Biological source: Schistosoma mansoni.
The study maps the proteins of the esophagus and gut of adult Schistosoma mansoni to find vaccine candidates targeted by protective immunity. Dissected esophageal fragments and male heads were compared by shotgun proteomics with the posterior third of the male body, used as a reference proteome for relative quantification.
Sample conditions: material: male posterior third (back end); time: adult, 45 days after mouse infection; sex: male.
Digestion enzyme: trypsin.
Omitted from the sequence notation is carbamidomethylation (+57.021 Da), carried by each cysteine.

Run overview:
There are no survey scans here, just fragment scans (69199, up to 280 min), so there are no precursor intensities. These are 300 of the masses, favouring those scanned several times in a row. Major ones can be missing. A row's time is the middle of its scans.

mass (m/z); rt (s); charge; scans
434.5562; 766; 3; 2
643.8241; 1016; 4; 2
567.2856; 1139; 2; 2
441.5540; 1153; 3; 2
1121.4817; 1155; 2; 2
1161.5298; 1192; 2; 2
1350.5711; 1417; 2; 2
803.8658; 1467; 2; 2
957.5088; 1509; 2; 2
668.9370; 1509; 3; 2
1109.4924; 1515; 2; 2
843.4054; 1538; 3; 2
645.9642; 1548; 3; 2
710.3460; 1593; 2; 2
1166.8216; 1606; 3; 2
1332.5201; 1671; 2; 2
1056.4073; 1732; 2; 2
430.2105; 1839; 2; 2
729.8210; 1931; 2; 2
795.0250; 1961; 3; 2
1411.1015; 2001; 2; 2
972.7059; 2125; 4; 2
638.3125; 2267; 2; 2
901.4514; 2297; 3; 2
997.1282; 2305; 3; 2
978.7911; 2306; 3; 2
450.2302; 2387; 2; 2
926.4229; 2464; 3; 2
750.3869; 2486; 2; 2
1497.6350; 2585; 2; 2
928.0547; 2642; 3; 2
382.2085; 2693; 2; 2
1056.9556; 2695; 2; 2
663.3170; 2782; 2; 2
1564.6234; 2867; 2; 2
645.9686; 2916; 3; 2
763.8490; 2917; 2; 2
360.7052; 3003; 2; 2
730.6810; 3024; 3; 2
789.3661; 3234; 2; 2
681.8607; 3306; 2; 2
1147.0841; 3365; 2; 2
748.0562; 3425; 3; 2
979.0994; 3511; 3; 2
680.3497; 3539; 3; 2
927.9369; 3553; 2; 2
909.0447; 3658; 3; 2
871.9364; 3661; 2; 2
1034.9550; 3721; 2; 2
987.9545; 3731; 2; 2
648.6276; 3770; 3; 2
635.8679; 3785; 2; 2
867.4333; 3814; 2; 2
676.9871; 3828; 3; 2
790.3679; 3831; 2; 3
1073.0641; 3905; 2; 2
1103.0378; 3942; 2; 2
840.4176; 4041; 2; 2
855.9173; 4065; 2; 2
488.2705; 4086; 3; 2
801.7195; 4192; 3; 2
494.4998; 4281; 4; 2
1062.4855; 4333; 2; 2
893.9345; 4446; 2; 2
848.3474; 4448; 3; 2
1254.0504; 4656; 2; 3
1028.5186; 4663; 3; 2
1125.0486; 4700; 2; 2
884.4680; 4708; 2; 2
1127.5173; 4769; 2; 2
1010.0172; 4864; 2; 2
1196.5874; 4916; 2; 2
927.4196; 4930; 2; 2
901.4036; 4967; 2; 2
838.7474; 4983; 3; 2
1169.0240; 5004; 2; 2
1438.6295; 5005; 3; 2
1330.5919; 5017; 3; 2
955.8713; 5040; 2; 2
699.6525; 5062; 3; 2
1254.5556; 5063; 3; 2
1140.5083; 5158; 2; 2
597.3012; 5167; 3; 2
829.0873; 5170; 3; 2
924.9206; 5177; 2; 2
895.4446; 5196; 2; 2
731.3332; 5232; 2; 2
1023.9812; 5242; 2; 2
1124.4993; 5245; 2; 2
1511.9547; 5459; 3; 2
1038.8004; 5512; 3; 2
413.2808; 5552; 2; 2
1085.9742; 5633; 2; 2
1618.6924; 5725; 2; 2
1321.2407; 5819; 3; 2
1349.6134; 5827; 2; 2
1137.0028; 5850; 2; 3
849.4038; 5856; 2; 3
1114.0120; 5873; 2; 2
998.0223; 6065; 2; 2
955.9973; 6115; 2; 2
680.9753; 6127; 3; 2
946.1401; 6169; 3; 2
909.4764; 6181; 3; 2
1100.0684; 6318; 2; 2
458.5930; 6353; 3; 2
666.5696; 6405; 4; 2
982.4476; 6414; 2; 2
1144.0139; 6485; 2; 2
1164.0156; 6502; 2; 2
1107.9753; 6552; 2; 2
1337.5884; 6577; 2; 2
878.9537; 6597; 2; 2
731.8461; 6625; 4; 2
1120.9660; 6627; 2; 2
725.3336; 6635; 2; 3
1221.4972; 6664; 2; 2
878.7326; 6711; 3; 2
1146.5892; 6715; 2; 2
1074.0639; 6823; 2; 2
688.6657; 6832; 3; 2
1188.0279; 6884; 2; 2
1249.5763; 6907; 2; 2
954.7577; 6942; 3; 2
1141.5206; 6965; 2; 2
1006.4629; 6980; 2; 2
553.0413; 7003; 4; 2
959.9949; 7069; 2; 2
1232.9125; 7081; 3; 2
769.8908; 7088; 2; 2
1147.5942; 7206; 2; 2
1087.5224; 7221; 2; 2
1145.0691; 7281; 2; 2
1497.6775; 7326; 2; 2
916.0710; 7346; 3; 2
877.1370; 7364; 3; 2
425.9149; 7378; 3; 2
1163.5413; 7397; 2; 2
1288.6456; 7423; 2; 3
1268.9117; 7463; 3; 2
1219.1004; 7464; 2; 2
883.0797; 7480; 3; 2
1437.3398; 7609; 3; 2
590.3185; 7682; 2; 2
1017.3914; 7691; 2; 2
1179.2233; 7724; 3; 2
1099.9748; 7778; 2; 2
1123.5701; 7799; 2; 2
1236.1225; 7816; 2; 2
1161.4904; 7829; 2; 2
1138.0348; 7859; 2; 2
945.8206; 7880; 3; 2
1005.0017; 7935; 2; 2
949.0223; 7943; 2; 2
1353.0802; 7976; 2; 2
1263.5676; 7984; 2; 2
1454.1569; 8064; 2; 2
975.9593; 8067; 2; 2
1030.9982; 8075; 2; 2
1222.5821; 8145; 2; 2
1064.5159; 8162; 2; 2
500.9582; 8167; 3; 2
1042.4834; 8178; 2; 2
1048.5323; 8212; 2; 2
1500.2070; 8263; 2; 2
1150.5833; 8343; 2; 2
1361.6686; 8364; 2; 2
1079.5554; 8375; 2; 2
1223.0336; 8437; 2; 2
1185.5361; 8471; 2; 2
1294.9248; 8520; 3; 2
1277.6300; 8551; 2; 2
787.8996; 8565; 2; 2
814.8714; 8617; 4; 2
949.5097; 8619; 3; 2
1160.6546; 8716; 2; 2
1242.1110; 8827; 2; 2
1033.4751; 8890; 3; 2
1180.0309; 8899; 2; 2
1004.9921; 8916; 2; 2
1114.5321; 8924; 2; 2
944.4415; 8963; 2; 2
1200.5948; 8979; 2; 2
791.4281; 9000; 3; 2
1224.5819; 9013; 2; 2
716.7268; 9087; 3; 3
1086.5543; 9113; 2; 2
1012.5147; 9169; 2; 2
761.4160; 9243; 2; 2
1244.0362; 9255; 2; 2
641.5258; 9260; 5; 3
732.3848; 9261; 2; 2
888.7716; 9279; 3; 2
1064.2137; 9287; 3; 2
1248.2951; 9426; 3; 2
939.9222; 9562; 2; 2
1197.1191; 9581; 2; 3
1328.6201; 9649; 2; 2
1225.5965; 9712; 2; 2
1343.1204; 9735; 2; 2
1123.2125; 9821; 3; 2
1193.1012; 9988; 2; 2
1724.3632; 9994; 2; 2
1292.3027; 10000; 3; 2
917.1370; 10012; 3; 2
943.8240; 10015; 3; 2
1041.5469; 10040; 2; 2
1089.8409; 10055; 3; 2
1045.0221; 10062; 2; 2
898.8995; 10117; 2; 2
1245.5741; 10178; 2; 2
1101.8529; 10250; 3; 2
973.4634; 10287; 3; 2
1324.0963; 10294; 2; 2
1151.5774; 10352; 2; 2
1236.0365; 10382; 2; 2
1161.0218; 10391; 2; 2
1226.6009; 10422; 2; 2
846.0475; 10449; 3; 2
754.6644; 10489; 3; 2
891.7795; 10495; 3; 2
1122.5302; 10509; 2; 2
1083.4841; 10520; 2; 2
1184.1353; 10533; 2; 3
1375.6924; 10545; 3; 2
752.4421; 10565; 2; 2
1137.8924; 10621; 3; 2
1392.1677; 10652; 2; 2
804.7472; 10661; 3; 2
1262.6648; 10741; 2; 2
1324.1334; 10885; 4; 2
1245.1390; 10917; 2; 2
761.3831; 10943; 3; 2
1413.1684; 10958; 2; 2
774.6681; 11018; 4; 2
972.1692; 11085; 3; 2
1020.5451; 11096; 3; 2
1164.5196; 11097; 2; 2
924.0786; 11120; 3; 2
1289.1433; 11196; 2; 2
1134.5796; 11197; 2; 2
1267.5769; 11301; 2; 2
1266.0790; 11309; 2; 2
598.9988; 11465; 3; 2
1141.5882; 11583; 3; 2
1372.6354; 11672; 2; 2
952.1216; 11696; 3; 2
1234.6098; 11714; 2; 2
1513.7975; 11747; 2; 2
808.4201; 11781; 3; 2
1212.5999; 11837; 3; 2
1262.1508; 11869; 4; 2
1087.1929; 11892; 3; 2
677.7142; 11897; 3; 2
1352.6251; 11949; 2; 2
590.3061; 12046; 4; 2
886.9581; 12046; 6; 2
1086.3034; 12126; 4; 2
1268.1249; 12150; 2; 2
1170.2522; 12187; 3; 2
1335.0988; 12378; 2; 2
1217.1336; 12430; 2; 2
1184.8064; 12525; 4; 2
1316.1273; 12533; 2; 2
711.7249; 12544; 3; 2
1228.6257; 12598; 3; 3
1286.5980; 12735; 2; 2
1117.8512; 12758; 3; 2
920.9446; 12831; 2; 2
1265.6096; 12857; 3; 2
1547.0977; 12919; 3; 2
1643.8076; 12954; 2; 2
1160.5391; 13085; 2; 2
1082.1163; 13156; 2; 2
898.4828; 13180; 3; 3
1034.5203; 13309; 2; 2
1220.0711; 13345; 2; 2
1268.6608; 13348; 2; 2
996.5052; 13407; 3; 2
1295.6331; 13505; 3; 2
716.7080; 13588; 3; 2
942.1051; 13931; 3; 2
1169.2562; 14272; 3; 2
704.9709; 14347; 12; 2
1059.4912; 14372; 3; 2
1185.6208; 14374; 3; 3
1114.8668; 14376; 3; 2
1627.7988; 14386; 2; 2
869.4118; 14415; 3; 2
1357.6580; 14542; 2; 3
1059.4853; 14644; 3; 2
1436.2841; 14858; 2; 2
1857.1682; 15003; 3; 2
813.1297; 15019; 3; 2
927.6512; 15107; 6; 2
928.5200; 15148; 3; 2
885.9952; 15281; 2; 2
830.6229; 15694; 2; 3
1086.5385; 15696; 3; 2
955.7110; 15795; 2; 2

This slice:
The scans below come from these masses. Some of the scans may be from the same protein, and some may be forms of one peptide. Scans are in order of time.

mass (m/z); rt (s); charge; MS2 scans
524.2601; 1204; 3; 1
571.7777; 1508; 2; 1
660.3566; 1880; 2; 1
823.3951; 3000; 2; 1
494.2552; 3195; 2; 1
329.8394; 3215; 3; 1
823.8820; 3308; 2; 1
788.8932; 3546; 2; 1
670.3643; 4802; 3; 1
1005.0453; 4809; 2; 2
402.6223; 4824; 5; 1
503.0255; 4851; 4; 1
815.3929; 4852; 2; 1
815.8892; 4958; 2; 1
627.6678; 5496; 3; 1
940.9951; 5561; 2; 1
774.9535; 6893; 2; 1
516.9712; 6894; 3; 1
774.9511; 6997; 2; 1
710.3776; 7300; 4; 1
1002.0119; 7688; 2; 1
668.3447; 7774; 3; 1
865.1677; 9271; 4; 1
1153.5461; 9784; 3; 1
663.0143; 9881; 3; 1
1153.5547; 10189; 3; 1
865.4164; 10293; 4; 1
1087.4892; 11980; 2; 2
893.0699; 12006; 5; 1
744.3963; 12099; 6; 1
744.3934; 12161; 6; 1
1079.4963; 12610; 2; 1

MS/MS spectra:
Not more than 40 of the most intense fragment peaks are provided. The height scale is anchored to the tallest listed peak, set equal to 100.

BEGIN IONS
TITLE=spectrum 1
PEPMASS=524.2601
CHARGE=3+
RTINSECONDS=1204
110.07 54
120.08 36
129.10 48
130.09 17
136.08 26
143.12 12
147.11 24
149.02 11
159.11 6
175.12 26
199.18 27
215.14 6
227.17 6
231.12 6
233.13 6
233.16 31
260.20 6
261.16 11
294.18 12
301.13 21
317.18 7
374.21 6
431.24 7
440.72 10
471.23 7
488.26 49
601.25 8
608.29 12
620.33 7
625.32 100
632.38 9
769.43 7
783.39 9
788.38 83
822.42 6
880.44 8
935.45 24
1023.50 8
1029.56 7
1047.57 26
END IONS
Peak annotations: 147.11 y1 +K | 294.18 y2 +F | 431.24 y3 +H | 227.17 b2 +LL | 129.10 y1-H2O | 130.09 y1-NH3 | 1023.50 y8-CH4SO | 199.18 a2 | 110.07 imm H | 120.08 imm F
Sequence: LLEGAHEM[+15.9949]DKHFK - 90%
Protein: Glucose-6-phosphate isomerase (G4VPH5)
Likely co-fragmented peptide: LFYHNQAR [z=2] - 175.12 y1 | 261.16 b2 | 374.21 y3 | 488.26 y4 | 625.32 y5 | 788.38 y6 | 935.45 y7

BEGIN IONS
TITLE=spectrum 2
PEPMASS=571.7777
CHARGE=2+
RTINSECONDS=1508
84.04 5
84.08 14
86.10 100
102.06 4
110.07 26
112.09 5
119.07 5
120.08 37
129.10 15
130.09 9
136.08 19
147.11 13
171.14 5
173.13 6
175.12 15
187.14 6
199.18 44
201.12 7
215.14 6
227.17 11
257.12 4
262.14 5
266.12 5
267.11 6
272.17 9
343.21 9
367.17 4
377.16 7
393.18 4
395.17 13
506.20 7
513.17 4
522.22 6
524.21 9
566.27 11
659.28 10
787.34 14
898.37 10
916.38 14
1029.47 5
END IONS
Peak annotations: 147.11 y1 +K | 262.14 y2 +D | 393.18 y3 +M | 522.22 y4 +E | 659.28 y5 +H | 787.34 y7 +GA | 916.38 y8 +E | 1029.47 y9 +L | 227.17 b2 +LL | 129.10 y1-H2O | 130.09 y1-NH3 | 898.37 y8-H2O | 199.18 a2 | 266.12 GAH internal | 267.11 HE internal | 395.17 EGAH internal | 513.17 HEMD internal | 84.04 imm E-H2O | 84.08 imm K-NH3 | 86.10 imm L/I | 102.06 imm E | 110.07 imm H
Sequence: LLEGAHEMDK - 99%
Protein: Glucose-6-phosphate isomerase (G4VPH5)

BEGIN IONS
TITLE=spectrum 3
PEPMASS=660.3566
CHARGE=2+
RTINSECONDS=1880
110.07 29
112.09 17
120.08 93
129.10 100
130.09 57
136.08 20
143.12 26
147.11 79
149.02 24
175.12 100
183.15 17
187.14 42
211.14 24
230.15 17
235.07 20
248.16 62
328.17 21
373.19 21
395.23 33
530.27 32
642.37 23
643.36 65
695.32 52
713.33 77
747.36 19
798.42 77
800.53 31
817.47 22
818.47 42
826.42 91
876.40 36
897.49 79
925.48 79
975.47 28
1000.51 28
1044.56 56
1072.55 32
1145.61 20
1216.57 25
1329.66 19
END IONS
Peak annotations: 147.11 y1 +K | 248.16 y2 +T | 395.23 y3 +F | 328.17 b3 +GNR | 713.33 b7 | 826.42 b8 +I | 925.48 b9 +V | 1072.55 b10 +F | 129.10 y1-H2O | 130.09 y1-NH3 | 230.15 y2-H2O | 695.32 b7-H2O | 798.42 a8 | 897.49 a9 | 1044.56 a10 | 112.09 imm R-NH3 | 120.08 imm F
Sequence: GNRPSNSIVFTK - 99%
Protein: Glucose-6-phosphate isomerase (G4VPH5)

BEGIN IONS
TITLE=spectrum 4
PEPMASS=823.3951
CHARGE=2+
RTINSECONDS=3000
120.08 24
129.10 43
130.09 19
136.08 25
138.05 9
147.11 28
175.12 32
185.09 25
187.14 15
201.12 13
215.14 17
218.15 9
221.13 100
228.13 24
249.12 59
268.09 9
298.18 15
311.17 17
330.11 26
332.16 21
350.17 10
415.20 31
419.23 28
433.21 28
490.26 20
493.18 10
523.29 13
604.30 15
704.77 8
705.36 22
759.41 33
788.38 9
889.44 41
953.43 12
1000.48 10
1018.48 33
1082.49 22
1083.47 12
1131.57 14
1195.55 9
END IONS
Peak annotations: 147.11 y1 +K | 218.15 y2 +A | 419.23 y4 +NS | 490.26 y5 +A | 604.30 y6 +N | 705.36 y7 +T | 953.43 y9 +TM[+15.9949] | 1082.49 y10 +E | 1195.55 y11 +I | 249.12 b2 +TF | 350.17 b3 +T | 129.10 y1-H2O | 130.09 y1-NH3 | 201.12 y2-NH3 | 788.38 y8-CH4SO | 889.44 y9-CH4SO | 1131.57 y11-CH4SO | 332.16 b3-H2O | 433.21 b4-H2O | 221.13 a2 | 187.14 TI-CO internal | 215.14 TI internal | 120.08 imm F
Sequence: TFTTIETM[+15.9949]TNANSAK - 90%
Protein: Glucose-6-phosphate isomerase (G4VPH5)

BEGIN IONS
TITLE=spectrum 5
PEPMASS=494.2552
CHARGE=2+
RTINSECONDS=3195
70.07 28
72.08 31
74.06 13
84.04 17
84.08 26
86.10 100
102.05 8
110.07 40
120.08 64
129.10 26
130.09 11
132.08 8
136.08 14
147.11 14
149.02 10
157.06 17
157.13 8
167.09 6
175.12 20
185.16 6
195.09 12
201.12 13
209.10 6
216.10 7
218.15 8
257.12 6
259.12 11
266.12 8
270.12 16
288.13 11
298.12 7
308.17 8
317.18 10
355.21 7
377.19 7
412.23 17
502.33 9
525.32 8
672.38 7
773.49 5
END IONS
Peak annotations: 147.11 y1 +K | 218.15 y2 +A | 355.21 y3 +H | 412.23 y4 +G | 525.32 y5 +L | 672.38 y6 +F | 129.10 y1-H2O | 130.09 y1-NH3 | 201.12 y2-NH3 | 298.12 b2-H2O | 102.05 a1 | 288.13 a2 | 167.09 GH-CO internal | 195.09 GH internal | 209.10 HA internal | 266.12 GHA internal | 308.17 LGH internal | 84.04 imm E-H2O | 84.08 imm K-NH3 | 86.10 imm L/I | 110.07 imm H | 120.08 imm F
Sequence: EWFLGHAK - 99%
Protein: Glucose-6-phosphate isomerase (G4VPH5)

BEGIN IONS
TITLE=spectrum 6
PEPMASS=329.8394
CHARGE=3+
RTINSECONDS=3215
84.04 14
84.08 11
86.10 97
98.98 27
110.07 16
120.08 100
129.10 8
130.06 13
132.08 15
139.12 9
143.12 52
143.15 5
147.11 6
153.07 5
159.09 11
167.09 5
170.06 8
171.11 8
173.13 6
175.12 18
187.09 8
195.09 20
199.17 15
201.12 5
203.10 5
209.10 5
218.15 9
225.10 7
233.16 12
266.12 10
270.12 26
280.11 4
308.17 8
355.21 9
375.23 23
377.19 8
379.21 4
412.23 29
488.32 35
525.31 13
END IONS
Same neutral mass as scan 5, in a different charge state and at about the same time. Recurring here: that scan's y1, y2, y3, y4 and y5.
Peak annotations: 147.11 y1 +K | 218.15 y2 +A | 355.21 y3 +H | 412.23 y4 +G | 525.31 y5 +L | 129.10 y1-H2O | 201.12 y2-NH3 | 143.12 LG-CO internal | 167.09 GH-CO internal | 171.11 LG internal | 195.09 GH internal | 209.10 HA internal | 266.12 GHA internal | 308.17 LGH internal | 379.21 LGHA internal | 84.04 imm E-H2O | 84.08 imm K-NH3 | 86.10 imm L/I | 110.07 imm H | 120.08 imm F | 159.09 imm W
Sequence: EWFLGHAK - 99%
Protein: Glucose-6-phosphate isomerase (G4VPH5)

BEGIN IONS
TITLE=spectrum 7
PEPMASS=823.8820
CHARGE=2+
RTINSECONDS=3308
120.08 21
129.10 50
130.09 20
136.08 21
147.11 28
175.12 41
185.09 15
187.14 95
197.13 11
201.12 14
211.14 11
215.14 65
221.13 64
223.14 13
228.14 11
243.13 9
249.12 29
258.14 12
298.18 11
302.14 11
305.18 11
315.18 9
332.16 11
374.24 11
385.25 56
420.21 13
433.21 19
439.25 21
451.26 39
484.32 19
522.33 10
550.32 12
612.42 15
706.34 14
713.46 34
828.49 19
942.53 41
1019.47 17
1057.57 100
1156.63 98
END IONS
Compared with scan 4, the neutral mass is about 0.97 Da heavier. Shared peaks include scan 4's b2 and y1. Moved by the same mass: scan 4's y7 to 706.34.
Peak annotations: 147.11 y1 +K | 305.18 y3 +SA | 420.21 y4 +N[+0.9840] | 706.34 y7 +TNA | 249.12 b2 +TF | 129.10 y1-H2O | 130.09 y1-NH3 | 201.12 y2-NH3 | 1019.47 y10-CH4SO | 332.16 b3-H2O | 433.21 b4-H2O | 221.13 a2 | 120.08 imm F
Sequence: TFTTIETM[+15.9949]TNAN[+0.9840]SAK - 85%; else something unlisted - 15%
Protein: Glucose-6-phosphate isomerase (G4VPH5)

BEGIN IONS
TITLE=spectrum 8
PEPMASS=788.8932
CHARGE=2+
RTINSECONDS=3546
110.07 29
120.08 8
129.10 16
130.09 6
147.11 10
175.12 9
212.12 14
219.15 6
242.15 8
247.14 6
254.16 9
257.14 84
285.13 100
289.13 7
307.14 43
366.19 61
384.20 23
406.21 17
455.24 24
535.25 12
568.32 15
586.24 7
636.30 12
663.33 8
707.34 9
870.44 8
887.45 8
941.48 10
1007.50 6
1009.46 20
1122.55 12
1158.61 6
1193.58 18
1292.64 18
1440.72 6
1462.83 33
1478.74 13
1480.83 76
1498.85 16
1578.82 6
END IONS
Peak annotations: 147.11 y1 +K | 307.14 y2 +C | 406.21 y3 +V | 535.25 y4 +E | 636.30 y5 +T | 707.34 y6 +A | 1009.46 y9 +STN | 1122.55 y10 +L | 1193.58 y11 +A | 1292.64 y12 +V | 285.13 b2 +HF | 384.20 b3 +V | 455.24 b4 +A | 568.32 b5 +L | 870.44 b8 +STN | 941.48 b9 +A | 129.10 y1-H2O | 130.09 y1-NH3 | 289.13 y2-H2O | 366.19 b3-H2O | 257.14 a2 | 219.15 FV-CO internal | 247.14 FV internal | 120.08 imm F
Sequence: HFVALSTNATEVCK - 99%
Protein: Glucose-6-phosphate isomerase (G4VPH5)

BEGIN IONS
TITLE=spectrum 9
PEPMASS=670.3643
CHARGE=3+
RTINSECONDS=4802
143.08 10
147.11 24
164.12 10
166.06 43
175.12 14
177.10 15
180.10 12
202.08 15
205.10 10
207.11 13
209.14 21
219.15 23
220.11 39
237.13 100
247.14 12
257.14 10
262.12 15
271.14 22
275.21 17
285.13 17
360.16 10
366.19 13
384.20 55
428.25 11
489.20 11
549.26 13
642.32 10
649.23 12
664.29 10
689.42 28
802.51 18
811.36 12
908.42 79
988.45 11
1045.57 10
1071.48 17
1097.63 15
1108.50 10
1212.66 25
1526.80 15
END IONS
Peak annotations: 147.11 y1 +K | 275.21 y2 +K | 689.42 y6 | 802.51 y7 +I | 1097.63 y10 +GTH | 1212.66 y11 +D | 237.13 b2 +VH | 384.20 b3 +F | 366.19 b3-H2O | 209.14 a2 | 202.08 SN internal | 219.15 FV-CO internal | 247.14 FV internal | 257.14 HF-CO internal | 285.13 HF internal
Sequence: VHFVSNIDGTHIAETLKK - 99%
Protein: Glucose-6-phosphate isomerase (G4VPH5)

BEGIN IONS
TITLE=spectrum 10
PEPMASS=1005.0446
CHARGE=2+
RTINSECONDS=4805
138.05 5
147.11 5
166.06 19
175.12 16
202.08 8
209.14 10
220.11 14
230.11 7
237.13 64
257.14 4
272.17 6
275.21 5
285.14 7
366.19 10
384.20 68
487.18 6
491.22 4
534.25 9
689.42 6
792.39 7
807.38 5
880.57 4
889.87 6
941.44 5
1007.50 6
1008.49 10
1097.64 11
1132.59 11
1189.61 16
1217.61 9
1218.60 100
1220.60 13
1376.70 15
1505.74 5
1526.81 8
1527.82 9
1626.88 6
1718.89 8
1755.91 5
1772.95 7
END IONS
Same neutral mass as scan 9, at another charge and at about the same time. The peaks in common include scan 9's b2, b3, y1, y2, y6 and y10.
Peak annotations: 147.11 y1 +K | 275.21 y2 +K | 689.42 y6 | 1097.64 y10 | 1526.81 y14 | 1772.95 y16 +FV | 237.13 b2 +VH | 384.20 b3 +F | 1755.91 y16-NH3 | 366.19 b3-H2O | 209.14 a2 | 1527.82 y14 isotope
Sequence: VHFVSNIDGTHIAETLKK - 90%
Protein: Glucose-6-phosphate isomerase (G4VPH5)

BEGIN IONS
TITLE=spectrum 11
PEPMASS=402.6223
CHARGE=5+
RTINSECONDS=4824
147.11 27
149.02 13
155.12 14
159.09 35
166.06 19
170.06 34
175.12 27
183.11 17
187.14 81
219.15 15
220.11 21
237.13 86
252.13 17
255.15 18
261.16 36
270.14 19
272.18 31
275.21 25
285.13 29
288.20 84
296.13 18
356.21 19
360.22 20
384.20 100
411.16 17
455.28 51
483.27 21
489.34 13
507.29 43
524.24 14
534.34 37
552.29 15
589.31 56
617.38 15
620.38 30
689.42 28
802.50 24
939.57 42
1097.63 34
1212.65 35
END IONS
Same neutral mass as scan 10, in a different charge state and at about the same time. Recurring here: scan 10's b2, b3, y1, y2, y6 and y10.
Peak annotations: 147.11 y1 +K | 275.21 y2 +K | 489.34 y4 +TL | 689.42 y6 +AE | 802.50 y7 +I | 939.57 y8 +H | 1097.63 y10 +GT | 1212.65 y11 +D | 237.13 b2 +VH | 384.20 b3 +F | 483.27 b4 +V | 552.29 b5-H2O | 356.21 a3 | 455.28 a4 | 296.13 GTH internal | 411.16 DGTH internal
Sequence: VHFVSNIDGTHIAETLKK - 99%
Protein: Glucose-6-phosphate isomerase (G4VPH5)

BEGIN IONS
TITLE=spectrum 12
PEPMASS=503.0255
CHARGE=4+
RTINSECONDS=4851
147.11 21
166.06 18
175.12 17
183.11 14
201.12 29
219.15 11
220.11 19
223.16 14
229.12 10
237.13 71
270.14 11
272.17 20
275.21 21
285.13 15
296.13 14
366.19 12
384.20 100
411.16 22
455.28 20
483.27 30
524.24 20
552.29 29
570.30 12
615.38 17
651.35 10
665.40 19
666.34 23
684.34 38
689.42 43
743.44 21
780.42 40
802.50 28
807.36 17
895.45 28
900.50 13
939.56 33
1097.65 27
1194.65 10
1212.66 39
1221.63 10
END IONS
Same neutral mass as scan 10, in a different charge state. Shared peaks include that scan's b2, b3, y1, y2 and y6.
Peak annotations: 147.11 y1 +K | 275.21 y2 +K | 689.42 y6 | 802.50 y7 +I | 939.56 y8 +H | 1212.66 y11 +DGT | 237.13 b2 +VH | 384.20 b3 +F | 483.27 b4 +V | 570.30 b5 +S | 684.34 b6 +N | 1194.65 y11-H2O | 366.19 b3-H2O | 552.29 b5-H2O | 666.34 b6-H2O | 455.28 a4 | 201.12 ID-CO internal | 229.12 ID internal | 285.13 HF internal | 296.13 GTH internal | 411.16 DGTH internal
Sequence: VHFVSNIDGTHIAETLKK - 99%
Protein: Glucose-6-phosphate isomerase (G4VPH5)

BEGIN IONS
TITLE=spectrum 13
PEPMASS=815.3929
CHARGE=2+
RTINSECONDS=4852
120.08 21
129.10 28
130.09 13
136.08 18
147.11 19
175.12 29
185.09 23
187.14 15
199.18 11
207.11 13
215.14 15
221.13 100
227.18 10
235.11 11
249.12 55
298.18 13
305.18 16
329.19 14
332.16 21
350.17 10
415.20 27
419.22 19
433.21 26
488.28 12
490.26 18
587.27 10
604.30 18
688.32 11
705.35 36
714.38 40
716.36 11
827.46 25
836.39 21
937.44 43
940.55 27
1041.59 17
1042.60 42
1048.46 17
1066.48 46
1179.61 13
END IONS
Relative to scan 4, this peptide measures about 16.00 Da lighter. The peaks in common include that scan's b2, b3, y1, y4, y5, y6 and y7. Shifted by that mass: that scan's y9 to 937.44, y10 to 1066.48.
Peak annotations: 147.11 y1 +K | 305.18 y3 +SA | 419.22 y4 +N | 490.26 y5 +A | 604.30 y6 +N | 705.35 y7 +T | 836.39 y8 +M | 937.44 y9 +T | 1066.48 y10 +E | 249.12 b2 +TF | 350.17 b3 +T | 129.10 y1-H2O | 130.09 y1-NH3 | 332.16 b3-H2O | 433.21 b4-H2O | 221.13 a2 | 187.14 TI-CO internal | 215.14 TI internal | 120.08 imm F
Sequence: TFTTIETMTNANSAK - 99%
Protein: Glucose-6-phosphate isomerase (G4VPH5)

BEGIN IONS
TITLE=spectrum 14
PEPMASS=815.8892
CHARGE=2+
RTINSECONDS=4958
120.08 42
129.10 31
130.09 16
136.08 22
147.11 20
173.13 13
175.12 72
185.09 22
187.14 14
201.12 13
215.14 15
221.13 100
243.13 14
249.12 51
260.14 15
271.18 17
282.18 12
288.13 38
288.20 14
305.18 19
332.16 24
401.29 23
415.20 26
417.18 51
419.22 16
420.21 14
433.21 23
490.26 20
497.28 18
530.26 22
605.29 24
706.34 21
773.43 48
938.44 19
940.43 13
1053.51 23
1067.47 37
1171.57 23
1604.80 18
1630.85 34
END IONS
Relative to scan 13, the neutral mass is about 0.99 Da heavier. Recurring here: scan 13's b2, y1, y3, y4 and y5. Moved by the same mass: scan 13's y6 to 605.29, y7 to 706.34, y9 to 938.44, y10 to 1067.47.
Peak annotations: 147.11 y1 +K | 305.18 y3 +SA | 419.22 y4 +N | 490.26 y5 +A | 605.29 y6 +N[+0.9840] | 706.34 y7 +T | 938.44 y9 +TM | 1067.47 y10 +E | 249.12 b2 +TF | 129.10 y1-H2O | 130.09 y1-NH3 | 201.12 y2-NH3 | 332.16 b3-H2O | 433.21 b4-H2O | 221.13 a2 | 187.14 TI-CO internal | 215.14 TI internal | 243.13 IE internal | 120.08 imm F
Sequence: TFTTIETMTN[+0.9840]ANSAK - 95%
Protein: Glucose-6-phosphate isomerase (G4VPH5)

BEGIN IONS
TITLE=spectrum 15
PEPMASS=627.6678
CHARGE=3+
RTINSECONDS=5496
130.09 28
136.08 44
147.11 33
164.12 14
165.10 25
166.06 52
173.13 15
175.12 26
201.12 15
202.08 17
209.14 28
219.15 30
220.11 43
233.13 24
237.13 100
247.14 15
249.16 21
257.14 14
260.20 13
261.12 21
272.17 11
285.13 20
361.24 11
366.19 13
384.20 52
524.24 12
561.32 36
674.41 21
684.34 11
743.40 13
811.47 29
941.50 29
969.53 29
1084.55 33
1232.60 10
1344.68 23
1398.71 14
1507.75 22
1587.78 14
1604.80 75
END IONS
Compared with scan 9, this peptide measures about 128.09 Da lighter. Recurring here: that scan's b2, b3 and y1. Moved by the same mass: scan 9's y6 to 561.32 (y5 here), y7 to 674.41 (y6 here), y10 to 969.53 (y9 here), y11 to 1084.55 (y10 here).
Peak annotations: 147.11 y1 +K | 260.20 y2 +L | 361.24 y3 +T | 561.32 y5 +AE | 674.41 y6 +I | 811.47 y7 +H | 969.53 y9 +GT | 1084.55 y10 +D | 1398.71 y13 +SNI | 237.13 b2 +VH | 384.20 b3 +F | 684.34 b6 +VSN | 130.09 y1-NH3 | 366.19 b3-H2O | 209.14 a2 | 202.08 SN internal | 219.15 FV-CO internal | 247.14 FV internal | 257.14 HF-CO internal | 285.13 HF internal
Sequence: VHFVSNIDGTHIAETLK - 99%
Protein: Glucose-6-phosphate isomerase (G4VPH5)

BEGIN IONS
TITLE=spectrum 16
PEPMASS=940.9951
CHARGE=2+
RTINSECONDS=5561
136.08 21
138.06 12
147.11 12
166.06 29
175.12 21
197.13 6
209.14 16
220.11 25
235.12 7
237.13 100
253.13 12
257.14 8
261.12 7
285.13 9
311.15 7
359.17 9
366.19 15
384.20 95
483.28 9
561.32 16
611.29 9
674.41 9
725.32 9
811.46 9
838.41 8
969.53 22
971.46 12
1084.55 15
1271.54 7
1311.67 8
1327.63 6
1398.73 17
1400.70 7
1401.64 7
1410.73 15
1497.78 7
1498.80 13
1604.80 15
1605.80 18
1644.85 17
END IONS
The same neutral mass as scan 15, at another charge. Shared peaks include that scan's b3, y1, y5, y6, y7, y9, y10 and y13.
Peak annotations: 147.11 y1 +K | 561.32 y5 | 674.41 y6 +I | 811.46 y7 +H | 969.53 y9 +GT | 1084.55 y10 +D | 1311.67 y12 +NI | 1398.73 y13 +S | 1497.78 y14 +V | 1644.85 y15 +F | 237.13 b2 +VH | 384.20 b3 +F | 483.28 b4 +V | 366.19 b3-H2O | 209.14 a2 | 257.14 HF-CO internal | 285.13 HF internal | 1498.80 y14 isotope
Sequence: VHFVSNIDGTHIAETLK - 99%
Protein: Glucose-6-phosphate isomerase (G4VPH5)

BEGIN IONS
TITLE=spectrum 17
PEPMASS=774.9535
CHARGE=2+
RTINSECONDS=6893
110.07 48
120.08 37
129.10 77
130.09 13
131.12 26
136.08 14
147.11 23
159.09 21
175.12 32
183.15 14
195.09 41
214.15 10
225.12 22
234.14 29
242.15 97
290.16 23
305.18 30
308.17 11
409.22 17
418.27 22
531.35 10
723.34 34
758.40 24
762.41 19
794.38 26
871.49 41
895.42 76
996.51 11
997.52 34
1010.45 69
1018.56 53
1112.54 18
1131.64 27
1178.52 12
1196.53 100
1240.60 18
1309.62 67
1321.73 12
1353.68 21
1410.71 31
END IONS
Peak annotations: 147.11 y1 +K | 234.14 y2 +S | 305.18 y3 +A | 418.27 y4 +I | 531.35 y5 +I | 1321.73 y12 | 758.40 b7 | 871.49 b8 +L | 1018.56 b9 +F | 1131.64 b10 +I | 129.10 y1-H2O | 130.09 y1-NH3 | 120.08 imm F
Sequence: KVNSETVLFIIASK - 99%
Protein: Glucose-6-phosphate isomerase (G4VPH5)
Likely co-fragmented peptide: LQIWDTAGQESFR [z=2] - 175.12 y1 | 242.15 b2 | 409.22 y3 | 723.34 y6 | 794.38 y7 | 895.42 y8 | 1010.45 y9 | 1196.53 y10 | 1309.62 y11

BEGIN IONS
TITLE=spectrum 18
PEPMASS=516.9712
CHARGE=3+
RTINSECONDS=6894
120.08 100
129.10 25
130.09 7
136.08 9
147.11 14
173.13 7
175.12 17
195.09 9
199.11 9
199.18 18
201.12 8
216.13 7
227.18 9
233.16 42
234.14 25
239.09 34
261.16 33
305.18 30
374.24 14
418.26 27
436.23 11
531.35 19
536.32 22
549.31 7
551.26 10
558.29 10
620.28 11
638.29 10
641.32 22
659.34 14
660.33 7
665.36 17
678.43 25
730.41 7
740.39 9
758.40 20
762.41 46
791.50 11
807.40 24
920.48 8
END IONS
The same neutral mass as scan 17, at another charge and at about the same time. The peaks in common include that scan's b7, y1, y2, y3, y4 and y5.
Peak annotations: 147.11 y1 +K | 234.14 y2 +S | 305.18 y3 +A | 418.26 y4 +I | 531.35 y5 +I | 791.50 y7 +LF | 558.29 b5 | 659.34 b6 +T | 758.40 b7 +V | 129.10 y1-H2O | 130.09 y1-NH3 | 216.13 y2-H2O | 201.12 y4-NH3++ | 641.32 b6-H2O | 740.39 b7-H2O | 730.41 a7 | 199.18 II-CO internal | 227.18 II internal | 233.16 LF-CO internal | 261.16 LF internal | 374.24 LFI internal | 120.08 imm F
Sequence: KVNSETVLFIIASK - 99%
Protein: Glucose-6-phosphate isomerase (G4VPH5)
Likely co-fragmented peptide: HGLQDSFPETFLR [z=3] - 175.12 y1 | 195.09 b2 | 436.23 b4 | 536.32 y4 | 551.26 b5 | 638.29 b6 | 665.36 y5 | 762.41 y6

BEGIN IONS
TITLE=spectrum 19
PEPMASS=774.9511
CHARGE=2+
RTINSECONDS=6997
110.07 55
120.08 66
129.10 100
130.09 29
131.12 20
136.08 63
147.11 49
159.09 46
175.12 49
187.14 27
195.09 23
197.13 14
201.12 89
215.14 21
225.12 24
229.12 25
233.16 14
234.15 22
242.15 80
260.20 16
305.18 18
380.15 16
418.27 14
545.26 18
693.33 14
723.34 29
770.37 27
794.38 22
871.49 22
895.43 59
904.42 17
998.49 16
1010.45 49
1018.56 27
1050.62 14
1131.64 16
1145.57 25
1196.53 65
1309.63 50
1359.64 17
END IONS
The same neutral mass as scan 18, in a different charge state, but 2 min later. Shared peaks include that scan's y1, y2, y3 and y4.
Peak annotations: 147.11 y1 +K | 234.15 y2 +S | 305.18 y3 +A | 418.27 y4 +I | 871.49 b8 | 1018.56 b9 +F | 1131.64 b10 +I | 129.10 y1-H2O | 130.09 y1-NH3 | 120.08 imm F
Sequence: KVNSETVLFIIASK - 90%
Protein: Glucose-6-phosphate isomerase (G4VPH5)
Likely co-fragmented peptide: LQIWDTAGQESFR [z=2] - 175.12 y1 | 242.15 b2 | 723.34 y6 | 794.38 y7 | 895.43 y8 | 1010.45 y9 | 1196.53 y10 | 1309.63 y11

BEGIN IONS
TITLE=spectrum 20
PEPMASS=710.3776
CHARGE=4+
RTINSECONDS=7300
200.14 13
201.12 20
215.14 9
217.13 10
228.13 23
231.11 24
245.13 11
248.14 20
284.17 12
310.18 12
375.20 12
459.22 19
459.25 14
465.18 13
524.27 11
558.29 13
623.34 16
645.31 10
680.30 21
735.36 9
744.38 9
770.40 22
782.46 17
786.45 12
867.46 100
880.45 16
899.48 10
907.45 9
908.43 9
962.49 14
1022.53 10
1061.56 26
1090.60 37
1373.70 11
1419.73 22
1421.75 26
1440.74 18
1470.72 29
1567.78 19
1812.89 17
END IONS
Peak annotations: 284.17 y2 +HK | 782.46 y7 | 1440.74 b13 | 770.40 b14++ +V | 1812.89 b17 +TGD | 1419.73 precursor++
Sequence: TKEEVHKELFAAGVTGDMLNSLALHK - 60%; else something unlisted - 40%
Protein: Glucose-6-phosphate isomerase (G4VPH5), if the peptide is right

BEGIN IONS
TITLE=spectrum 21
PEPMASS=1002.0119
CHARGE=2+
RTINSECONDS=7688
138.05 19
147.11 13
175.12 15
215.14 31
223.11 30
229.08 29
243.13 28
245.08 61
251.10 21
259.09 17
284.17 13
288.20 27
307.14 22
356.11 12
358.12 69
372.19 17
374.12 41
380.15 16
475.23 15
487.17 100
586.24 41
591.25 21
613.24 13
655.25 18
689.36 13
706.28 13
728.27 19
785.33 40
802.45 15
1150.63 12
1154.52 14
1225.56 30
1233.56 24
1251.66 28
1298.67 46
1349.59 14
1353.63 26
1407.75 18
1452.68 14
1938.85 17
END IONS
Peak annotations: 147.11 y1 +K | 284.17 y2 +H | 243.13 b2 +EL | 1251.66 y12-CH4SO | 1298.67 y12-NH3 | 1407.75 y14-CH4SO | 372.19 b3-H2O | 215.14 a2
Sequence: ELFAAGVTGDM[+15.9949]LNSLALHK - 60%; else something unlisted - 40%
Protein: Glucose-6-phosphate isomerase (G4VPH5), if the peptide is right

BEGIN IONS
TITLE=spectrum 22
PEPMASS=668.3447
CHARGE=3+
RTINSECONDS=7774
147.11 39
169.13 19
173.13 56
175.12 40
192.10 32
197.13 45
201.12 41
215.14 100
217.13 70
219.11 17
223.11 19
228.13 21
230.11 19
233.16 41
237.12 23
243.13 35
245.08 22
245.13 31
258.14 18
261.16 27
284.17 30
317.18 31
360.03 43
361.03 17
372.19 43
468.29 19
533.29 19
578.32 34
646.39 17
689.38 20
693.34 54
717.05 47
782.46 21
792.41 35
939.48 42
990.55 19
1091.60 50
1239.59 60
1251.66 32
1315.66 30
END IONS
Peak annotations: 147.11 y1 +K | 284.17 y2 +H | 468.29 y4 +AL | 782.46 y7 +NSL | 1315.66 y12 | 243.13 b2 +EL | 1251.66 y12-CH4SO | 372.19 b3-H2O | 215.14 a2 | 228.13 AGV internal | 258.14 GVT internal
Sequence: ELFAAGVTGDM[+15.9949]LNSLALHK - 90%
Protein: Glucose-6-phosphate isomerase (G4VPH5)
Likely co-fragmented peptide: YTQLFIGNEFVDSESKK [z=3] - 578.32 y5 | 693.34 y6 | 792.41 y7 | 939.48 y8 | 1239.59 y11

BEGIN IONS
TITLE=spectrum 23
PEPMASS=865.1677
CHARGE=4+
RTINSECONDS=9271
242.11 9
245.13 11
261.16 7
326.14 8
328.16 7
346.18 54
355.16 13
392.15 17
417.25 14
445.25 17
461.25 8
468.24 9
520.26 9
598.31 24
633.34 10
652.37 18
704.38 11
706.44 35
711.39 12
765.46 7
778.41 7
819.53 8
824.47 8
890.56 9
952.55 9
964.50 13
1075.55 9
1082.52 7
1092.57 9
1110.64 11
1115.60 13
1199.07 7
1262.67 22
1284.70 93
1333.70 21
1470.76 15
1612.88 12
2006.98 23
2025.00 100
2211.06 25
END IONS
Peak annotations: 461.25 y4 | 598.31 y5 +H | 711.39 y6 +I | 824.47 y7 +L | 952.55 y8 +Q | 1115.60 y9 +Y | 1262.67 y10 +F | 1333.70 y11 +A | 445.25 y11+++ | 1470.76 y12 +H | 2025.00 y18 | 2211.06 y20 +GE | 1199.07 y21++ +W | 2006.98 y18-H2O | 326.14 b3-H2O
Sequence: EVDYSTGPIVWGEPGTNGQHAFYQLIHQGTR - 90%
Protein: Glucose-6-phosphate isomerase (G4VPH5)

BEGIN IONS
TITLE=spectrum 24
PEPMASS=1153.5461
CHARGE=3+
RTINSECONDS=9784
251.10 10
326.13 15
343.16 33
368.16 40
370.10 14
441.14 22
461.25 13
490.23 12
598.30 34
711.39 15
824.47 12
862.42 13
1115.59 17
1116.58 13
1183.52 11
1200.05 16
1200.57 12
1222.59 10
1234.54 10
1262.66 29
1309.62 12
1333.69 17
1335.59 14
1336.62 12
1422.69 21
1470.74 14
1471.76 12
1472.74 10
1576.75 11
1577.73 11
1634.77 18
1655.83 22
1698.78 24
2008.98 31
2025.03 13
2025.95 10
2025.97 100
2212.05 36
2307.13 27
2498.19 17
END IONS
Compared with scan 23, this peptide measures about 0.97 Da heavier. Shared peaks include that scan's y4, y5, y6, y7, y9, y10, y11 and y12. Moved by the same mass: that scan's y18 to 2025.97, y20 to 2212.05.
Peak annotations: 461.25 y4 | 598.30 y5 +H | 711.39 y6 +I | 824.47 y7 +L | 1115.59 y9 +YQ | 1262.66 y10 +F | 1333.69 y11 +A | 1470.74 y12 +H | 1655.83 y14 +GQ | 2025.97 y18 | 2212.05 y20 +GE | 2008.98 y18-NH3 | 326.13 b3-H2O | 251.10 YS internal | 343.16 STGP internal
Sequence: EVDYSTGPIVWGEPGTN[+0.9840]GQHAFYQLIHQGTR - 85%; else something unlisted - 15%
Protein: Glucose-6-phosphate isomerase (G4VPH5)

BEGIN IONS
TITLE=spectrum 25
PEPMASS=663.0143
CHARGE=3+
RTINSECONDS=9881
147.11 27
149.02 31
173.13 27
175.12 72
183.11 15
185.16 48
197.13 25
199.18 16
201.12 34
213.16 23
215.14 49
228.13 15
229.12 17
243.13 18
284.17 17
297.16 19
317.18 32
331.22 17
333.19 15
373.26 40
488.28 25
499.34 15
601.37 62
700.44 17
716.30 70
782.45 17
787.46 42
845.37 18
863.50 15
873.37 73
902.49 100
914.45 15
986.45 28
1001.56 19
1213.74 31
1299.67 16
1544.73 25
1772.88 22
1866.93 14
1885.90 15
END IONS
Relative to scan 22, the neutral mass is about 15.99 Da lighter. Recurring here: scan 22's b2, y1, y2 and y7. Shifted by that mass: scan 22's y12 to 1299.67.
Peak annotations: 147.11 y1 +K | 284.17 y2 +H | 782.45 y7 | 1299.67 y12 | 243.13 b2 +EL | 215.14 a2
Sequence: ELFAAGVTGDMLNSLALHK - 90%
Protein: Glucose-6-phosphate isomerase (G4VPH5)

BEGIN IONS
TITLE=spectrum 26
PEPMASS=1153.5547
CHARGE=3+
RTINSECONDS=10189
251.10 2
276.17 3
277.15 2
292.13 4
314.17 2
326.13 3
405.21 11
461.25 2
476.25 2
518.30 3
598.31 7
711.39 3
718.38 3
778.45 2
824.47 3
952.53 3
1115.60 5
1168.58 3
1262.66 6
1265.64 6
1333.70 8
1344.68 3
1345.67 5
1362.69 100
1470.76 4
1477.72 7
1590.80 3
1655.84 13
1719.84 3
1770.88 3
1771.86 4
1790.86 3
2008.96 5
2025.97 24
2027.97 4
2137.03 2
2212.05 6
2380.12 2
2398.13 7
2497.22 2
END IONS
Same precursor as scan 24, but 7 min later. Recurring here: scan 24's y7, y9, y10, y11, y12, y14, y18 and y20.
Peak annotations: 276.17 y2 +TR | 461.25 y4 +QG | 598.31 y5 +H | 711.39 y6 +I | 824.47 y7 +L | 952.53 y8 +Q | 1115.60 y9 +Y | 1262.66 y10 +F | 1333.70 y11 +A | 1470.76 y12 +H | 1655.84 y14 +GQ | 1770.88 y15 +N[+0.9840] | 2025.97 y18 +PGT | 2212.05 y20 +GE | 2398.13 y21 +W | 2497.22 y22 +V | 2008.96 y18-NH3 | 2137.03 y19-H2O | 2380.12 y21-H2O | 1345.67 y24-NH3++ | 326.13 b3-H2O | 251.10 YS internal | 292.13 YQ internal | 405.21 YQL internal | 518.30 YQLI internal
Sequence: EVDYSTGPIVWGEPGTN[+0.9840]GQHAFYQLIHQGTR - 98%
Protein: Glucose-6-phosphate isomerase (G4VPH5)

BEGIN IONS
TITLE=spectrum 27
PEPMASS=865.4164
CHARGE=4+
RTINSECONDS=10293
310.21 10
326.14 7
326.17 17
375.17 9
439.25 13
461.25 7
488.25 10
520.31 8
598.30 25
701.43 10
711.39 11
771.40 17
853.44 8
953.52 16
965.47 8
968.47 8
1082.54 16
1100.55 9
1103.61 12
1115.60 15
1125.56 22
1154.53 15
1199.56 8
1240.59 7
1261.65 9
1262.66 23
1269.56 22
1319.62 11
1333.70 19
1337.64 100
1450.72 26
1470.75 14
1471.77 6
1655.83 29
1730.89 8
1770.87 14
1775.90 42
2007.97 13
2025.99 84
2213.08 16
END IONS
The same neutral mass as scan 26, in a different charge state, but 2 min later. Shared peaks include that scan's y6, y9, y10, y11, y12, y14, y15 and y18.
Peak annotations: 461.25 y4 | 598.30 y5 +H | 711.39 y6 +I | 1115.60 y9 +YQL | 1262.66 y10 +F | 1333.70 y11 +A | 1470.75 y12 +H | 1655.83 y14 +GQ | 1770.87 y15 +N[+0.9840] | 2025.99 y18 +PGT | 1199.56 y21++ +WGE | 2007.97 y18-H2O | 1240.59 y22-NH3++ | 326.14 b3-H2O | 310.21 PIV internal
Sequence: EVDYSTGPIVWGEPGTN[+0.9840]GQHAFYQLIHQGTR - 85%; else something unlisted - 15%
Protein: Glucose-6-phosphate isomerase (G4VPH5)

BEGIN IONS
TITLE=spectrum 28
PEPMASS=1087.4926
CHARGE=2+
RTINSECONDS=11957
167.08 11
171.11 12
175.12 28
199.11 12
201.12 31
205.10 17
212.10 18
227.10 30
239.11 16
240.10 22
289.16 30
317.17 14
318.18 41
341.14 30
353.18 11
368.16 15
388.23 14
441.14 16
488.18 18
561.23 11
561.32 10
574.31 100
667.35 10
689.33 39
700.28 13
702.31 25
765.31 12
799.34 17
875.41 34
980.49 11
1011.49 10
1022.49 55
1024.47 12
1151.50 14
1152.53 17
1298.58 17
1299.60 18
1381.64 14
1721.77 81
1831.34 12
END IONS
Peak annotations: 175.12 y1 +R | 289.16 y3 +GG | 388.23 y4 +V | 574.31 y5 +W | 689.33 y6 +D | 875.41 y7 +W | 1298.58 y10 +FEF | 205.10 b2 +FG | 318.18 b3 +I | 1721.77 y14-CH4SO | 171.11 GI internal | 199.11 PE-CO internal | 227.10 PE internal | 341.14 PEN internal | 488.18 PENM[+15.9949] internal
Sequence: FGIAPENM[+15.9949]FEFWDWVGGR - 99%
Protein: Glucose-6-phosphate isomerase (G4VPH5)

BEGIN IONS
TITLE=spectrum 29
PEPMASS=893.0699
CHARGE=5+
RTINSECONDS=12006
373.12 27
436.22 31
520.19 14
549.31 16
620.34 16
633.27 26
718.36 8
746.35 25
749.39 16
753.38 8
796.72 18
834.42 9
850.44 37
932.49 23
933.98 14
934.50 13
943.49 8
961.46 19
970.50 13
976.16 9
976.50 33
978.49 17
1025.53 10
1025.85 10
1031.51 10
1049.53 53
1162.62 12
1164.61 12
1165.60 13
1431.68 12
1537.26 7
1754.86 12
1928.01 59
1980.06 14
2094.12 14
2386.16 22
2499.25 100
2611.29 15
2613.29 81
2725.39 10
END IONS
Peak annotations: 436.22 y4 | 549.31 y5 +L | 620.34 y6 +A | 749.39 y7 +E | 850.44 y8 +T | 978.49 y9 +Q | 1049.53 y10 +A | 1162.62 y11 +L | 746.35 b6 | 2725.39 b24 | 961.46 y9-NH3 | 1031.51 y10-H2O | 1164.61 b21-H2O++ | 718.36 a6 | 373.12 PCD internal | 520.19 PCDF internal | 633.27 PCDFL internal
Sequence: LIPCDFLIPVHTHNPVQGGLHHEILLSNFLAQTEALMTGK - 90%
Protein: Glucose-6-phosphate isomerase (G4VPH5)

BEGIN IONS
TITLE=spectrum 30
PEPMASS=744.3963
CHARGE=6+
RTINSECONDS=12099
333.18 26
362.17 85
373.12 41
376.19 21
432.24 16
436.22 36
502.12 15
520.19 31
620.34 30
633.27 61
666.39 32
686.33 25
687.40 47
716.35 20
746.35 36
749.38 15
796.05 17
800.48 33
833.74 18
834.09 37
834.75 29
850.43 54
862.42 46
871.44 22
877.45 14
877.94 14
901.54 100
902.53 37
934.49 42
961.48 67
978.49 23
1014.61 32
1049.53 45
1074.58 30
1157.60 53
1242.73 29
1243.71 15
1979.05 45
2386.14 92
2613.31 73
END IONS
The same neutral mass as scan 29, in a different charge state, but 2 min later. Shared peaks include scan 29's b6, y4, y6, y7, y8, y9 and y10.
Peak annotations: 436.22 y4 | 620.34 y6 +AL | 749.38 y7 +E | 850.43 y8 +T | 978.49 y9 +Q | 1049.53 y10 +A | 1979.05 y18 | 746.35 b6 | 871.44 b23+++ | 373.12 PCD internal | 376.19 DFL internal | 520.19 PCDF internal | 633.27 PCDFL internal | 686.33 PVHTHN internal
Sequence: LIPCDFLIPVHTHNPVQGGLHHEILLSNFLAQTEALMTGK - 90%
Protein: Glucose-6-phosphate isomerase (G4VPH5)

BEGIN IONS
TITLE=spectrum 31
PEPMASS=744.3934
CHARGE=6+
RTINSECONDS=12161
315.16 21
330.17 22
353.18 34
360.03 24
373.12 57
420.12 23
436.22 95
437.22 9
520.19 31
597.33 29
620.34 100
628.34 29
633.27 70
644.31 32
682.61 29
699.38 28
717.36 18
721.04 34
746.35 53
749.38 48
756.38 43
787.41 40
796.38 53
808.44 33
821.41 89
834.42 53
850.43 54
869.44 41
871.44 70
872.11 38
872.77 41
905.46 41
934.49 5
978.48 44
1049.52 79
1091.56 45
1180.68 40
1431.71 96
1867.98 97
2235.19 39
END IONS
The same neutral mass as scan 29, in a different charge state, but 3 min later. Shared peaks include that scan's b6, y4, y6, y7, y8, y9 and y10.
Peak annotations: 436.22 y4 | 620.34 y6 +AL | 749.38 y7 +E | 850.43 y8 +T | 978.48 y9 +Q | 1049.52 y10 +A | 808.44 y22+++ | 746.35 b6 | 871.44 b23+++ | 2235.19 y20-H2O | 869.44 b15-NH3++ | 315.16 LSN internal | 373.12 PCD internal | 633.27 PCDFL internal
Sequence: LIPCDFLIPVHTHNPVQGGLHHEILLSNFLAQTEALMTGK - 60%; else something unlisted - 40%
Protein: Glucose-6-phosphate isomerase (G4VPH5), if the peptide is right

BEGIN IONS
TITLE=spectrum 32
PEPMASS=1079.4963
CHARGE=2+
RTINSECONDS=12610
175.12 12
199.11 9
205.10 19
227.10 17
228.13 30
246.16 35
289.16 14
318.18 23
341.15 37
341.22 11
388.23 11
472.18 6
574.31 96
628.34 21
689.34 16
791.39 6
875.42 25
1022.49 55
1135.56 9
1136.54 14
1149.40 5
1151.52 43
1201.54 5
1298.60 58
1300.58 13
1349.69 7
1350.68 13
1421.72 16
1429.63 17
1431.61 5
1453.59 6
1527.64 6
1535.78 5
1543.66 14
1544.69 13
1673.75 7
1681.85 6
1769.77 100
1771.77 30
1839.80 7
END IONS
Compared with scan 28, this peptide measures about 15.99 Da lighter. The peaks in common include scan 28's b3, y1, y3, y4, y5, y6, y7 and y10.
Peak annotations: 175.12 y1 +R | 289.16 y3 +GG | 388.23 y4 +V | 574.31 y5 +W | 689.34 y6 +D | 875.42 y7 +W | 1022.49 y8 +F | 1151.52 y9 +E | 1298.60 y10 +F | 1429.63 y11 +M | 1543.66 y12 +N | 1769.77 y14 +PE | 205.10 b2 +FG | 318.18 b3 +I | 199.11 PE-CO internal | 227.10 PE internal | 341.15 PEN internal
Sequence: FGIAPENMFEFWDWVGGR - 99%
Protein: Glucose-6-phosphate isomerase (G4VPH5)

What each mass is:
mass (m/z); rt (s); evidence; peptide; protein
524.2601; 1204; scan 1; LLEGAHEM[+15.9949]DKHFK; Glucose-6-phosphate isomerase (G4VPH5)
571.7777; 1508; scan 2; LLEGAHEMDK; Glucose-6-phosphate isomerase (G4VPH5)
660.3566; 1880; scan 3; GNRPSNSIVFTK; Glucose-6-phosphate isomerase (G4VPH5)
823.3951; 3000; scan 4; TFTTIETM[+15.9949]TNANSAK; Glucose-6-phosphate isomerase (G4VPH5)
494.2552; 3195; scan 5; EWFLGHAK; Glucose-6-phosphate isomerase (G4VPH5)
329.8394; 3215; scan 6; EWFLGHAK; Glucose-6-phosphate isomerase (G4VPH5)
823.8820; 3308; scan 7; TFTTIETM[+15.9949]TNAN[+0.9840]SAK; Glucose-6-phosphate isomerase (G4VPH5)
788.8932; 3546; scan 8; HFVALSTNATEVCK; Glucose-6-phosphate isomerase (G4VPH5)
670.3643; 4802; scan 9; VHFVSNIDGTHIAETLKK; Glucose-6-phosphate isomerase (G4VPH5)
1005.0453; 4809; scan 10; VHFVSNIDGTHIAETLKK; Glucose-6-phosphate isomerase (G4VPH5)
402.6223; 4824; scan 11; VHFVSNIDGTHIAETLKK; Glucose-6-phosphate isomerase (G4VPH5)
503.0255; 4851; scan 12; VHFVSNIDGTHIAETLKK; Glucose-6-phosphate isomerase (G4VPH5)
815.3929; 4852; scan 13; TFTTIETMTNANSAK; Glucose-6-phosphate isomerase (G4VPH5)
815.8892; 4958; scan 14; TFTTIETMTN[+0.9840]ANSAK; Glucose-6-phosphate isomerase (G4VPH5)
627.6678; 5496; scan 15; VHFVSNIDGTHIAETLK; Glucose-6-phosphate isomerase (G4VPH5)
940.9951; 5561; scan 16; VHFVSNIDGTHIAETLK; Glucose-6-phosphate isomerase (G4VPH5)
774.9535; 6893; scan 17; KVNSETVLFIIASK; Glucose-6-phosphate isomerase (G4VPH5)
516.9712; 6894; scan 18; KVNSETVLFIIASK; Glucose-6-phosphate isomerase (G4VPH5)
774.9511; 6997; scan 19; KVNSETVLFIIASK; Glucose-6-phosphate isomerase (G4VPH5)
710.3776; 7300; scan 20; TKEEVHKELFAAGVTGDMLNSLALHK (uncertain); Glucose-6-phosphate isomerase (G4VPH5), if the peptide is right
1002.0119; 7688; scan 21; ELFAAGVTGDM[+15.9949]LNSLALHK (uncertain); Glucose-6-phosphate isomerase (G4VPH5), if the peptide is right
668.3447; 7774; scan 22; ELFAAGVTGDM[+15.9949]LNSLALHK; Glucose-6-phosphate isomerase (G4VPH5)
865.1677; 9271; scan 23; EVDYSTGPIVWGEPGTNGQHAFYQLIHQGTR; Glucose-6-phosphate isomerase (G4VPH5)
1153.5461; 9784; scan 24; EVDYSTGPIVWGEPGTN[+0.9840]GQHAFYQLIHQGTR; Glucose-6-phosphate isomerase (G4VPH5)
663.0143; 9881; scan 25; ELFAAGVTGDMLNSLALHK; Glucose-6-phosphate isomerase (G4VPH5)
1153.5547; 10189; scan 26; EVDYSTGPIVWGEPGTN[+0.9840]GQHAFYQLIHQGTR; Glucose-6-phosphate isomerase (G4VPH5)
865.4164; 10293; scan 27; EVDYSTGPIVWGEPGTN[+0.9840]GQHAFYQLIHQGTR; Glucose-6-phosphate isomerase (G4VPH5)
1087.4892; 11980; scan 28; FGIAPENM[+15.9949]FEFWDWVGGR; Glucose-6-phosphate isomerase (G4VPH5)
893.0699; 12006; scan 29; LIPCDFLIPVHTHNPVQGGLHHEILLSNFLAQTEALMTGK; Glucose-6-phosphate isomerase (G4VPH5)
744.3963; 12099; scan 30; LIPCDFLIPVHTHNPVQGGLHHEILLSNFLAQTEALMTGK; Glucose-6-phosphate isomerase (G4VPH5)
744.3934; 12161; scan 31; LIPCDFLIPVHTHNPVQGGLHHEILLSNFLAQTEALMTGK (uncertain); Glucose-6-phosphate isomerase (G4VPH5), if the peptide is right
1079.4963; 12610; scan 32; FGIAPENMFEFWDWVGGR; Glucose-6-phosphate isomerase (G4VPH5)

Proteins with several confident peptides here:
- Scans 1, 2, 3, 4, 5, 6, 7, 8, 9, 10, 11, 12, 13, 14, 15, 16, 17, 18, 19, 22, 23, 24, 25, 26, 27, 28, 29, 30 and 32: 13 peptides of Glucose-6-phosphate isomerase (G4VPH5). These scans cover residues 172-225, 233-264, 287-299, 361-431, 439-457 and 461-472 of its 545 residues. Scans 20, 21 and 31 may belong here too.